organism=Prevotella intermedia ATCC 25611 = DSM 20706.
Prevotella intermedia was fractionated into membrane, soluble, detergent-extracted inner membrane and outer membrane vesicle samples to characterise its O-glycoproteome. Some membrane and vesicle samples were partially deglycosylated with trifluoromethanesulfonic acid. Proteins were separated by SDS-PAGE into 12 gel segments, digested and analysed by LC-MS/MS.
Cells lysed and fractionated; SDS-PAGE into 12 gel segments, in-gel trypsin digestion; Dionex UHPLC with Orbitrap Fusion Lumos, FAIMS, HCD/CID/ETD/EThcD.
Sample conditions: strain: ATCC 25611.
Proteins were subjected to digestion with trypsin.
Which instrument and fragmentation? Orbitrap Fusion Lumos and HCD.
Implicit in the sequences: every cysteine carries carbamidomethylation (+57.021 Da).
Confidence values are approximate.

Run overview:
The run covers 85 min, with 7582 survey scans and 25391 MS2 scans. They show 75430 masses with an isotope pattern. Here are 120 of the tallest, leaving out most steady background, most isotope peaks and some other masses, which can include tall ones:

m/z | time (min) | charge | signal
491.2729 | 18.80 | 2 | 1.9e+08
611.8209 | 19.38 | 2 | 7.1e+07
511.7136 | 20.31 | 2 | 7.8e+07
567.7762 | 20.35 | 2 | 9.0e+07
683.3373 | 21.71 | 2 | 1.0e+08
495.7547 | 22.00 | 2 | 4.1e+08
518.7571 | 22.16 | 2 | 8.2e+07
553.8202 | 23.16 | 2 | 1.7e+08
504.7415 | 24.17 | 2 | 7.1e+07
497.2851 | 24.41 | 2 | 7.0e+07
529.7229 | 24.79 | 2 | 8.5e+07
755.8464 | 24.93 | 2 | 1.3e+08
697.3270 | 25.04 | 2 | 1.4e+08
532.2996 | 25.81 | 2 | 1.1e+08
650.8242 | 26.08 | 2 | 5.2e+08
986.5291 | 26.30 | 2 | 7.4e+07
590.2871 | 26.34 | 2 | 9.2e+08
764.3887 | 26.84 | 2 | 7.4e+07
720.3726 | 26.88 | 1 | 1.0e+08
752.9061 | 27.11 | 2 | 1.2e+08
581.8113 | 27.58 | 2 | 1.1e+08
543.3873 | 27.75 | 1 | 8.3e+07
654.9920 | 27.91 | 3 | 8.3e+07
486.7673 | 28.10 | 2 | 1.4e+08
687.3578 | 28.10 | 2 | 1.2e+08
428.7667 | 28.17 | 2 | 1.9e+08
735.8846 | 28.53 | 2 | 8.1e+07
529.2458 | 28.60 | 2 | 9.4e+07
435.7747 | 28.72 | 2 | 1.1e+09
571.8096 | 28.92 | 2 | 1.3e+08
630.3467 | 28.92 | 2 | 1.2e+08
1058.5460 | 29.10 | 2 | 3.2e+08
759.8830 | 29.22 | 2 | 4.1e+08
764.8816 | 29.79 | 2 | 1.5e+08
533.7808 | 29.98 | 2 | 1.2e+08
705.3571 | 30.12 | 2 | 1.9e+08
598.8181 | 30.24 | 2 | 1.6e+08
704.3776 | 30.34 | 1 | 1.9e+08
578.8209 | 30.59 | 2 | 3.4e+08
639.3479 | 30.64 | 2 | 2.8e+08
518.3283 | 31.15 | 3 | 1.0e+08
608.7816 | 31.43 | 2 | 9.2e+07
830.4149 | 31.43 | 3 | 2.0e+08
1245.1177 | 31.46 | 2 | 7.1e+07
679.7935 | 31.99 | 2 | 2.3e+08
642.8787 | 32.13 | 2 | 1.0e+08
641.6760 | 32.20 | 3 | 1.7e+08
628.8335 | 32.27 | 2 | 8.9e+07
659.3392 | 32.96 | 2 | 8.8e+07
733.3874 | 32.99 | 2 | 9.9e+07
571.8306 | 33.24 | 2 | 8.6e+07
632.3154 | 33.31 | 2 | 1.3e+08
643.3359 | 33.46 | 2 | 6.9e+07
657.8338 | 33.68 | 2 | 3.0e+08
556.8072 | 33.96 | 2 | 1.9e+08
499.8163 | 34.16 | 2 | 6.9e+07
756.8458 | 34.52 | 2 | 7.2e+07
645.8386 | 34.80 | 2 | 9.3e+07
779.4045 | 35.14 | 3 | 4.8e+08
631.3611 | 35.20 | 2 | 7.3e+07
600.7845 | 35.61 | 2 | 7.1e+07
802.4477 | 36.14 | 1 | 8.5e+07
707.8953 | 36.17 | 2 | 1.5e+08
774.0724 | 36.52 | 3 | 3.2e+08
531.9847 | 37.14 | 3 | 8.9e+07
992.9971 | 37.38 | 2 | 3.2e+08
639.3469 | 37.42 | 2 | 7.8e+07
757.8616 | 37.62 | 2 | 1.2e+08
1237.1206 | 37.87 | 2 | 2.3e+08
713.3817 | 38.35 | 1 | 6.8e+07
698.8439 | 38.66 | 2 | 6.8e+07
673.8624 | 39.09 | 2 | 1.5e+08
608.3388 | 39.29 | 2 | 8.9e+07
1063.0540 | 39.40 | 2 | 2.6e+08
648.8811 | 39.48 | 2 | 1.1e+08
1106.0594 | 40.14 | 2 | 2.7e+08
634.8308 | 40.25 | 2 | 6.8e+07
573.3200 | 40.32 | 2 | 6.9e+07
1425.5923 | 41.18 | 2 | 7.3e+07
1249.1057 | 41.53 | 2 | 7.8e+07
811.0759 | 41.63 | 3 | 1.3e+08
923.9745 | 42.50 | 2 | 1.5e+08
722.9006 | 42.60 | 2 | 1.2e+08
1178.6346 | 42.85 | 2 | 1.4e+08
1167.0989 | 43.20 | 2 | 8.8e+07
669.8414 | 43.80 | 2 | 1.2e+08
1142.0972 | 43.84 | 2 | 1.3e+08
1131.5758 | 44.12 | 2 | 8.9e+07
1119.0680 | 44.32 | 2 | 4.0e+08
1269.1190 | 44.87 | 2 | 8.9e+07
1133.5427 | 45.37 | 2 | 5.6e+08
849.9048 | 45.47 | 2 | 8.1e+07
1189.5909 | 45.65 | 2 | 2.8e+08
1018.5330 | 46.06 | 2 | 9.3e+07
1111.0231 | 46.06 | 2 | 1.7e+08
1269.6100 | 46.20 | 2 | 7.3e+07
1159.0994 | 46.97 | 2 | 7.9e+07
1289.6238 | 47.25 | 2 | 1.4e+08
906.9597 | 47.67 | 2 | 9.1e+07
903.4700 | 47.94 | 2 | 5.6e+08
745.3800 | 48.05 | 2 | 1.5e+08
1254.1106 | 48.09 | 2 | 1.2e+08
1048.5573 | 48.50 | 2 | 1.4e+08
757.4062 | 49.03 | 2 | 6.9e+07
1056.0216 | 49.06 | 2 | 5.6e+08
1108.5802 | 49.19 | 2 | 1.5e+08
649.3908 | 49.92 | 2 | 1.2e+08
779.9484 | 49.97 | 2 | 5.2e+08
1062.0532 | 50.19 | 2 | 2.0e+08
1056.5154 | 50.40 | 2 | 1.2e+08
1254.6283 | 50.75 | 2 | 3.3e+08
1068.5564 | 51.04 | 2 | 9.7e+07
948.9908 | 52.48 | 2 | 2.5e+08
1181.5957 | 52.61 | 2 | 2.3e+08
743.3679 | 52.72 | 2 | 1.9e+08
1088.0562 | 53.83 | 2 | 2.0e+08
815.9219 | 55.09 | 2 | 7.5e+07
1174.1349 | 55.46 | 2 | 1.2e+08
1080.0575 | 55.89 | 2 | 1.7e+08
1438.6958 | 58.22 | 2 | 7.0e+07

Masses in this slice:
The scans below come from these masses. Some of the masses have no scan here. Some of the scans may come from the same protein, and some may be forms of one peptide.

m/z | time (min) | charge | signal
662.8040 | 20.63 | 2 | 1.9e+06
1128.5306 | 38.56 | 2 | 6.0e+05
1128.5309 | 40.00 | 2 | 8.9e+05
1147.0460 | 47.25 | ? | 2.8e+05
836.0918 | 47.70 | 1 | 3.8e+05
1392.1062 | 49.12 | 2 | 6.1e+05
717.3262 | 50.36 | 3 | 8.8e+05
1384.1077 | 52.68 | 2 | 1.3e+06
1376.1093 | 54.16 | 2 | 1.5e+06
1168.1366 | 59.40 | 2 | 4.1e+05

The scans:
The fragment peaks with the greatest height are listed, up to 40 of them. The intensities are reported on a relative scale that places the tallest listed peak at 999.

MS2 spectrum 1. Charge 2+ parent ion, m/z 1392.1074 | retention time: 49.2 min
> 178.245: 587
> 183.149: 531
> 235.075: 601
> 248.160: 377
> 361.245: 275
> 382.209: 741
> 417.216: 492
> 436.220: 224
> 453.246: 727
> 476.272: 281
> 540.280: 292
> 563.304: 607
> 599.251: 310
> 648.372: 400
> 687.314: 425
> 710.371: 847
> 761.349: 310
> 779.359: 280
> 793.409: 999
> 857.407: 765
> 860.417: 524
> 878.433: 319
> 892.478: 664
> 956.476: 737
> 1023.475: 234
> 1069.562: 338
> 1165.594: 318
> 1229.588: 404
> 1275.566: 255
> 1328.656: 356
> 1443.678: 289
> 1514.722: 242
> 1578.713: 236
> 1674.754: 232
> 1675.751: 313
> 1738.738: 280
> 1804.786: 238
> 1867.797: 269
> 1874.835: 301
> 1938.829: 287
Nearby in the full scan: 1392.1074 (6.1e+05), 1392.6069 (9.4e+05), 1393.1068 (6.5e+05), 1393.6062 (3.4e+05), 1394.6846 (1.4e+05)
Top candidate: M[Oxidation]SPLGNASAAECADYCIVM[Oxidation]FSDLTK [confident]
Protein: Enoyl-[acyl-carrier-protein] reductase [NADH] (CLI71_03155, A0A1P8JJZ2)
Fragment assignments:
| m/z | ion |
|---|---|
| 235.08 | b2 |
| 248.16 | y2 |
| 361.25 | y3 |
| 382.21 | PLGN internal |
| 453.25 | PLGNA internal |
| 476.27 | y4 |
| 540.28 | PLGNAS internal |
| 563.30 | y5 |
| 599.25 | b6-17 |
| 687.31 | b7 |
| 710.37 | y6 |
| 793.41 | y7-64 |
| 857.41 | y7 |
| 892.48 | y8-64 |
| 956.48 | y8 |
| 1069.56 | y9 |
| 1165.59 | y10-64 |
| 1229.59 | y10 |
| 1328.66 | y11-64 |
| 1443.68 | y12-64 |
| 1514.72 | y13-64 |
| 1578.71 | y13 |
| 1674.75 | y14-64 |
| 1675.75 | y14-64 isotope |
| 1738.74 | y14 |
| 1867.80 | y15 |
| 1874.84 | y16-64 |
| 1938.83 | y16 |

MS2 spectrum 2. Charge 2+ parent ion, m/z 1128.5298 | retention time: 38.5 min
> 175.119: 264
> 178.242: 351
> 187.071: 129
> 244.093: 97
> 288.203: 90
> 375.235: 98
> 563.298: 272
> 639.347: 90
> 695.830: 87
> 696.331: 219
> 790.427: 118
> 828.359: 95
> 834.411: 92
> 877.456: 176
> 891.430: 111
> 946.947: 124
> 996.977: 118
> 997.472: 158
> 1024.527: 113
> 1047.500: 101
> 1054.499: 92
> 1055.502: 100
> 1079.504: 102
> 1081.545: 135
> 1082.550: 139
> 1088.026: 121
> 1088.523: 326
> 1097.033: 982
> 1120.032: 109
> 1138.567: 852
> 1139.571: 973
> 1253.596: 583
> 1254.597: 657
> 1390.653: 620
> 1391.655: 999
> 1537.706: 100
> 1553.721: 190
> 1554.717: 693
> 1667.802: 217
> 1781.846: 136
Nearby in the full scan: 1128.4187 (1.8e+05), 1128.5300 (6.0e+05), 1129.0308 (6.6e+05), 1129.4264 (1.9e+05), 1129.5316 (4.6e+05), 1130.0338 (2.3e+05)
Top candidate: VTM[Oxidation]QNLYHDGGFSNIGMSLR [confident]
Protein: Enoyl-[acyl-carrier-protein] reductase [NADH] (CLI71_03155, A0A1P8JJZ2)
Fragment assignments:
| m/z | ion |
|---|---|
| 175.12 | y1 |
| 288.20 | y2 |
| 375.24 | y3 |
| 563.30 | y5 |
| 639.35 | b6-64 |
| 695.83 | y13^2 |
| 790.43 | y7 |
| 877.46 | y8 |
| 1024.53 | y9 |
| 1054.50 | b9-64 |
| 1055.50 | b9-64 isotope |
| 1081.55 | y10 |
| 1082.55 | y10 isotope |
| 1138.57 | y11 |
| 1139.57 | y11 isotope |
| 1253.60 | y12 |
| 1254.60 | y12 isotope |
| 1390.65 | y13 |
| 1391.66 | y13 isotope |
| 1553.72 | y14 |

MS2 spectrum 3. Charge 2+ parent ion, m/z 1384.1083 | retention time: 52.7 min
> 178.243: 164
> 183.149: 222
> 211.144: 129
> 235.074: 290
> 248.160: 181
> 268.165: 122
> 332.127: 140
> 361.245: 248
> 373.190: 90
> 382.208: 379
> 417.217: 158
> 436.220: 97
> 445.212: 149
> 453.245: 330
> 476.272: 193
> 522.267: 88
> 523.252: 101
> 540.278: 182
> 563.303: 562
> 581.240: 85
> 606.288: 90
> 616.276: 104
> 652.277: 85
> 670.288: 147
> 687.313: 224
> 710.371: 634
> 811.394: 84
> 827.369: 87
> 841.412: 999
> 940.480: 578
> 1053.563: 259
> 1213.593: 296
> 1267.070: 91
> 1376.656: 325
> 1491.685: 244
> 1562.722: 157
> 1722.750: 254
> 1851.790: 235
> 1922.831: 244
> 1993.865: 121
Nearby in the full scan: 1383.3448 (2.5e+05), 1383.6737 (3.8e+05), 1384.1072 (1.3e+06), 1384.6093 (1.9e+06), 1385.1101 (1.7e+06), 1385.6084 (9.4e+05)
Compared with scan 1, the neutral mass is about 16.00 Da lighter. The peaks in common include scan 1's b2, b7, y2, y3, y4, y5 and y6. Shifted by that mass: that scan's y7 to 841.41, y8 to 940.48, y9 to 1053.56, y10 to 1213.59, y13 to 1562.72.
Top candidate: M[Oxidation]SPLGNASAAECADYCIVMFSDLTK [confident]
Protein: Enoyl-[acyl-carrier-protein] reductase [NADH] (CLI71_03155, A0A1P8JJZ2)
Fragment assignments:
| m/z | ion |
|---|---|
| 183.15 | PL-28 internal |
| 211.14 | PL internal |
| 235.07 | b2 |
| 248.16 | y2 |
| 268.17 | PLG internal |
| 332.13 | b3 |
| 361.25 | y3 |
| 373.19 | CIV internal |
| 382.21 | PLGN internal |
| 417.22 | a4 |
| 445.21 | b4 |
| 453.25 | PLGNA internal |
| 476.27 | y4 |
| 540.28 | PLGNAS internal |
| 563.30 | y5 |
| 616.28 | b6 |
| 670.29 | b7-17 |
| 687.31 | b7 |
| 710.37 | y6 |
| 827.37 | b9-18 |
| 841.41 | y7 |
| 940.48 | y8 |
| 1053.56 | y9 |
| 1213.59 | y10 |
| 1267.07 | y23^2 |
| 1376.66 | y11 |
| 1491.69 | y12 |
| 1562.72 | y13 |
| 1722.75 | y14 |
| 1851.79 | y15 |
| 1922.83 | y16 |
| 1993.87 | y17 |

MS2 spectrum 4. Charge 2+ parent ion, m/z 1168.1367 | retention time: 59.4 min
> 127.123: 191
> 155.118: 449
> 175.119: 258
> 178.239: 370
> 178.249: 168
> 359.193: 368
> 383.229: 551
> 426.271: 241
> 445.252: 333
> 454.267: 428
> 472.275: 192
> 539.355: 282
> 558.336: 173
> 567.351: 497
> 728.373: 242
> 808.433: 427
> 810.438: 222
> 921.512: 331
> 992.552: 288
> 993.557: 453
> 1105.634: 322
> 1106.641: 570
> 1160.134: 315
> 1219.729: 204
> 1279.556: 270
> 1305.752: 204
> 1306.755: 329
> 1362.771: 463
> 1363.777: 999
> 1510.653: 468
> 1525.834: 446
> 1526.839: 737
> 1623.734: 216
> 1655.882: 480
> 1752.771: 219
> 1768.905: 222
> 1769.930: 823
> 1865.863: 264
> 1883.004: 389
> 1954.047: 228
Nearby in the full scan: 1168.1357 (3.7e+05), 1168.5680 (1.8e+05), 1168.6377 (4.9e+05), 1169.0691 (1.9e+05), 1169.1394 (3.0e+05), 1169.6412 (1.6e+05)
Top candidate: [Delta:H(2)C(2)]-KLDAINEYGSILALSYIAAQR [fairly confident]
Protein: Enoyl-[acyl-carrier-protein] reductase [NADH] (CLI71_03155, A0A1P8JJZ2)
Fragment assignments:
| m/z | ion |
|---|---|
| 127.12 | a1 |
| 155.12 | b1 |
| 175.12 | y1 |
| 383.23 | b3 |
| 426.27 | a4 |
| 445.25 | y4 |
| 454.27 | b4 |
| 539.36 | a5 |
| 558.34 | y5 |
| 567.35 | b5 |
| 808.43 | y7 |
| 810.44 | b7 |
| 921.51 | y8 |
| 992.55 | y9 |
| 1105.63 | y10 |
| 1305.75 | y12 |
| 1362.77 | y13 |
| 1525.83 | y14 |
| 1526.84 | y14 isotope |
| 1768.91 | y16 |

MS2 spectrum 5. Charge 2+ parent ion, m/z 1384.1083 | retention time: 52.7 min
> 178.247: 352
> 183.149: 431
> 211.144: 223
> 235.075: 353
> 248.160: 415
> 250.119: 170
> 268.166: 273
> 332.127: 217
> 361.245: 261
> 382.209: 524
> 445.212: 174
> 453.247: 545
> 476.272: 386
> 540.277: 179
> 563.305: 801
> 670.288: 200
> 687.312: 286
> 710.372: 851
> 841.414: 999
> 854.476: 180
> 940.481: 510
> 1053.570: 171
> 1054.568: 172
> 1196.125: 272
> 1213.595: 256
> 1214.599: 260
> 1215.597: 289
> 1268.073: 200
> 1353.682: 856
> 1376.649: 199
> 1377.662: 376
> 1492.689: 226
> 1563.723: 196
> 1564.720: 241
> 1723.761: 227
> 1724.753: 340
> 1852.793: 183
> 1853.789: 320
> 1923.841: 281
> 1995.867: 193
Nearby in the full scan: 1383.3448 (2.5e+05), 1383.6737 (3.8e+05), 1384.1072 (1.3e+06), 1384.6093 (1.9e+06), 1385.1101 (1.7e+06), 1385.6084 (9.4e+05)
The same precursor as scan 3 and at about the same time. The peaks in common include scan 3's y4, y5, y6, y7, y8, y9, y10 and y11.
Top candidate: M[Oxidation]SPLGNASAAECADYCIVMFSDLTK [confident]
Protein: Enoyl-[acyl-carrier-protein] reductase [NADH] (CLI71_03155, A0A1P8JJZ2)
Fragment assignments:
| m/z | ion |
|---|---|
| 183.15 | PL-28 internal |
| 211.14 | PL internal |
| 235.08 | b2 |
| 248.16 | y2 |
| 268.17 | PLG internal |
| 332.13 | b3 |
| 361.25 | y3 |
| 382.21 | PLGN internal |
| 445.21 | b4 |
| 453.25 | PLGNA internal |
| 476.27 | y4 |
| 540.28 | PLGNAS internal |
| 563.31 | y5 |
| 670.29 | b7-17 |
| 687.31 | b7 |
| 710.37 | y6 |
| 841.41 | y7 |
| 940.48 | y8 |
| 1053.57 | y9 |
| 1054.57 | y9 isotope |
| 1213.60 | y10 |
| 1214.60 | y10 isotope |
| 1215.60 | y10 2nd isotope |
| 1376.65 | y11 |

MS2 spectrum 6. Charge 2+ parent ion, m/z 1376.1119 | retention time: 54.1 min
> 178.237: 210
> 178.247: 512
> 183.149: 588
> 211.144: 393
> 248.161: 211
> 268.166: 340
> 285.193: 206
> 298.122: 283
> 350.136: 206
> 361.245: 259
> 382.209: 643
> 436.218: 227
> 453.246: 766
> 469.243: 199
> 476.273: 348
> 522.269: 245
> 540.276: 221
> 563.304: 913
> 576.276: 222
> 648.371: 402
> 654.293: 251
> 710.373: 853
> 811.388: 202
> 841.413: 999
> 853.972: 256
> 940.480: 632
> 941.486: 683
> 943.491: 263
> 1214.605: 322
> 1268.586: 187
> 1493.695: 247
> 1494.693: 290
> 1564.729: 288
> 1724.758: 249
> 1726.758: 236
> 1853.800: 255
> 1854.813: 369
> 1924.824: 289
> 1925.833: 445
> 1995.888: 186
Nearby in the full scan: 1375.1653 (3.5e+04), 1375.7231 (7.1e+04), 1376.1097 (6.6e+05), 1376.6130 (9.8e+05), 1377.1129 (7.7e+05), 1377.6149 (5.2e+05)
Compared with scan 3, this peptide measures about 15.99 Da lighter. Shared peaks include scan 3's y2, y3, y4, y5, y6, y7 and y8.
Top candidate: MSPLGNASAAECADYCIVMFSDLTK [fairly confident]
Protein: Enoyl-[acyl-carrier-protein] reductase [NADH] (CLI71_03155, A0A1P8JJZ2)
Fragment assignments:
| m/z | ion |
|---|---|
| 248.16 | y2 |
| 268.17 | PLG internal |
| 298.12 | b3-18 |
| 350.14 | ADY internal |
| 361.25 | y3 |
| 382.21 | PLGN internal |
| 453.25 | PLGNA internal |
| 476.27 | y4 |
| 540.28 | PLGNAS internal |
| 563.30 | y5 |
| 654.29 | b7-17 |
| 710.37 | y6 |
| 841.41 | y7 |
| 940.48 | y8 |
| 941.49 | y8 isotope |

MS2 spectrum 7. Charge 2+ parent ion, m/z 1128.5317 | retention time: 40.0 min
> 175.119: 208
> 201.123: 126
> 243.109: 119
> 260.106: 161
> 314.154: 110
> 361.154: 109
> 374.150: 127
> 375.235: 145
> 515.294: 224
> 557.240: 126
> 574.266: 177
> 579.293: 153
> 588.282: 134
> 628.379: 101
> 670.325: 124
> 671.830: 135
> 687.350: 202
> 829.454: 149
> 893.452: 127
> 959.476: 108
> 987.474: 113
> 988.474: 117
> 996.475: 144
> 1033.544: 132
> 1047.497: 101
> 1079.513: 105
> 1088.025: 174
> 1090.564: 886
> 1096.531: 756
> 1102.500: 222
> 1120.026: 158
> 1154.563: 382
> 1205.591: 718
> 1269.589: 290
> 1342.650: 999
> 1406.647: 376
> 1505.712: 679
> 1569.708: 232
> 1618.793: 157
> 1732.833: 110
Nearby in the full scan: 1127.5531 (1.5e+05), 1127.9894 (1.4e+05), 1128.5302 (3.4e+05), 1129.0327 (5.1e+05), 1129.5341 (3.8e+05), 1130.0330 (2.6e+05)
Top candidate: VTMQNLYHDGGFSNIGM[Oxidation]SLR [confident]
Protein: Enoyl-[acyl-carrier-protein] reductase [NADH] (CLI71_03155, A0A1P8JJZ2)
Fragment assignments:
| m/z | ion |
|---|---|
| 175.12 | y1 |
| 201.12 | b2 |
| 314.15 | b3-18 |
| 361.15 | TMQ internal |
| 374.15 | MQN internal |
| 375.24 | y3 |
| 515.29 | y5-64 |
| 557.24 | b5-17 |
| 574.27 | b5 |
| 579.29 | y5 |
| 628.38 | y6-64 |
| 670.33 | b6-17 |
| 687.35 | b6 |
| 829.45 | y8-64 |
| 893.45 | y8 |
| 959.48 | a8 |
| 987.47 | b8 |
| 988.47 | b8 isotope |
| 1033.54 | y10-64 |
| 1090.56 | y11-64 |
| 1096.53 | parent-64^2 |
| 1102.50 | b9 |
| 1120.03 | parent-17^2 |
| 1154.56 | y11 |
| 1205.59 | y12-64 |
| 1269.59 | y12 |
| 1342.65 | y13-64 |
| 1406.65 | y13 |
| 1505.71 | y14-64 |
| 1569.71 | y14 |
| 1618.79 | y15-64 |
| 1732.83 | y16-64 |

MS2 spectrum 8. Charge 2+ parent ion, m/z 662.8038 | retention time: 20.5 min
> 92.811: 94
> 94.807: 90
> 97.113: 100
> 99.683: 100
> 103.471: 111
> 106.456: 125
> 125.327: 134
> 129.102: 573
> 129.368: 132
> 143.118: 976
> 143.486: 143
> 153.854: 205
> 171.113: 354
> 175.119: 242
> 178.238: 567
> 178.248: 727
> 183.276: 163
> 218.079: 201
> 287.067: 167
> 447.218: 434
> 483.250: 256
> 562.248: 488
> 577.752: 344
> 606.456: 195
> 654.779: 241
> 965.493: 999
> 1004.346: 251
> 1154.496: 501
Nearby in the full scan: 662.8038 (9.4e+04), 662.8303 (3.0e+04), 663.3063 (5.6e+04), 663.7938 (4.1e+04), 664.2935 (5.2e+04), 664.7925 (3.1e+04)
Top candidate: GIGDEYKDENGK [fairly confident]
Protein: Enoyl-[acyl-carrier-protein] reductase [NADH] (CLI71_03155, A0A1P8JJZ2)
Fragment assignments:
| m/z | ion |
|---|---|
| 129.10 | y1-18 |
| 143.12 | a2 |
| 171.11 | b2 |
| 447.22 | y4 |
| 562.25 | y5 |
| 577.75 | y10^2 |
| 1154.50 | y10 |

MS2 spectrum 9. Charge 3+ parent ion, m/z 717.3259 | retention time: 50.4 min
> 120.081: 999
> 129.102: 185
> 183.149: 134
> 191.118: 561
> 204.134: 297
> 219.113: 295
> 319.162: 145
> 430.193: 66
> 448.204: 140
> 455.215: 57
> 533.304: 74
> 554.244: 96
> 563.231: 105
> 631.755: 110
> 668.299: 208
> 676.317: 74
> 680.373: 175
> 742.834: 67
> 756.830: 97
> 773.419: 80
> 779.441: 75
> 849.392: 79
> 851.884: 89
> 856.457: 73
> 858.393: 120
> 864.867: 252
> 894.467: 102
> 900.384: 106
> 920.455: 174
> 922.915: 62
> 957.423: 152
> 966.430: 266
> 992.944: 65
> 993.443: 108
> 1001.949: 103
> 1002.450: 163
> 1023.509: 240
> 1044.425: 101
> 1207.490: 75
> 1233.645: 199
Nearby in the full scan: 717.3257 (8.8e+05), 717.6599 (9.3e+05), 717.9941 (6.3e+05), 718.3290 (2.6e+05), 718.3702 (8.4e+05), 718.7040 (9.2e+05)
Top candidate: AMTTYEKGIGDEYKDEN[Deamidated]GK [fairly confident]
Protein: Enoyl-[acyl-carrier-protein] reductase [NADH] (CLI71_03155, A0A1P8JJZ2)
Fragment assignments:
| m/z | ion |
|---|---|
| 129.10 | y1-18 |
| 204.13 | y2 |
| 319.16 | y3 |
| 430.19 | y4-18 |
| 448.20 | y4 |
| 563.23 | y5 |
| 851.88 | b15^2 |

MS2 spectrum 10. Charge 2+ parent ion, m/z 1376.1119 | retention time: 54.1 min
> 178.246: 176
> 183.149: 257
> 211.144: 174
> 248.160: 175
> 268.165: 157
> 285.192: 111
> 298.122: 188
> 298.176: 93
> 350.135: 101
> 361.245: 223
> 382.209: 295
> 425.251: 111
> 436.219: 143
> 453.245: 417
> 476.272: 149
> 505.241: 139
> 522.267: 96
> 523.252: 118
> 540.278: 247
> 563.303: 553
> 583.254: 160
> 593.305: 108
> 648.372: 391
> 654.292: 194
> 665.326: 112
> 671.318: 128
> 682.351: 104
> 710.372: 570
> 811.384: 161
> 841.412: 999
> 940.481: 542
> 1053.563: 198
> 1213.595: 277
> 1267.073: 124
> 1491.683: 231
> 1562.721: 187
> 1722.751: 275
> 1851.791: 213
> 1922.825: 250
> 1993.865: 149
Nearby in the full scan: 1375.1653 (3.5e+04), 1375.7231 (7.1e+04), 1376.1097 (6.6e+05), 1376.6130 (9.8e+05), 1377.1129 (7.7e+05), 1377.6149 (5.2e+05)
The same precursor as scan 6 and at about the same time. Recurring here: that scan's y2, y3, y4, y5, y6, y7 and y8.
Top candidate: MSPLGNASAAECADYCIVMFSDLTK [confident]
Protein: Enoyl-[acyl-carrier-protein] reductase [NADH] (CLI71_03155, A0A1P8JJZ2)
Fragment assignments:
| m/z | ion |
|---|---|
| 183.15 | PL-28 internal |
| 211.14 | PL internal |
| 248.16 | y2 |
| 268.17 | PLG internal |
| 298.12 | b3-18 |
| 298.18 | SPL internal |
| 350.14 | ADY internal |
| 361.25 | y3 |
| 382.21 | PLGN internal |
| 453.25 | PLGNA internal |
| 476.27 | y4 |
| 540.28 | PLGNAS internal |
| 563.30 | y5 |
| 583.25 | b6-17 |
| 654.29 | b7-17 |
| 671.32 | b7 |
| 710.37 | y6 |
| 811.38 | b9-18 |
| 841.41 | y7 |
| 940.48 | y8 |
| 1053.56 | y9 |
| 1213.60 | y10 |
| 1267.07 | y23^2 |
| 1491.68 | y12 |
| 1562.72 | y13 |
| 1722.75 | y14 |
| 1851.79 | y15 |
| 1922.83 | y16 |
| 1993.87 | y17 |

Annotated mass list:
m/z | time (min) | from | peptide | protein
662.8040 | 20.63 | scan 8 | GIGDEYKDENGK | Enoyl-[acyl-carrier-protein] reductase [NADH] (A0A1P8JJZ2)
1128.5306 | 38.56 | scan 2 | VTM[Oxidation]QNLYHDGGFSNIGMSLR | Enoyl-[acyl-carrier-protein] reductase [NADH] (A0A1P8JJZ2)
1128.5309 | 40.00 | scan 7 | VTMQNLYHDGGFSNIGM[Oxidation]SLR | Enoyl-[acyl-carrier-protein] reductase [NADH] (A0A1P8JJZ2)
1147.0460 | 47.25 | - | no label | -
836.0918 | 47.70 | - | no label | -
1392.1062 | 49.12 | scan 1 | M[Oxidation]SPLGNASAAECADYCIVM[Oxidation]FSDLTK | Enoyl-[acyl-carrier-protein] reductase [NADH] (A0A1P8JJZ2)
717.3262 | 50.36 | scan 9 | AMTTYEKGIGDEYKDEN[Deamidated]GK | Enoyl-[acyl-carrier-protein] reductase [NADH] (A0A1P8JJZ2)
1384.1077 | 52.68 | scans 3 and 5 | M[Oxidation]SPLGNASAAECADYCIVMFSDLTK | Enoyl-[acyl-carrier-protein] reductase [NADH] (A0A1P8JJZ2)
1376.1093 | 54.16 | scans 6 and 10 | MSPLGNASAAECADYCIVMFSDLTK | Enoyl-[acyl-carrier-protein] reductase [NADH] (A0A1P8JJZ2)
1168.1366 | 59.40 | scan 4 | [Delta:H(2)C(2)]-KLDAINEYGSILALSYIAAQR | Enoyl-[acyl-carrier-protein] reductase [NADH] (A0A1P8JJZ2)

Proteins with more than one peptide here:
- Scans 1, 2, 3, 4, 5, 6, 7, 8, 9 and 10: 5 peptides of Enoyl-[acyl-carrier-protein] reductase [NADH] (CLI71_03155, A0A1P8JJZ2). These scans cover residues 135-155, 218-242 and 244-282 of its 286 residues.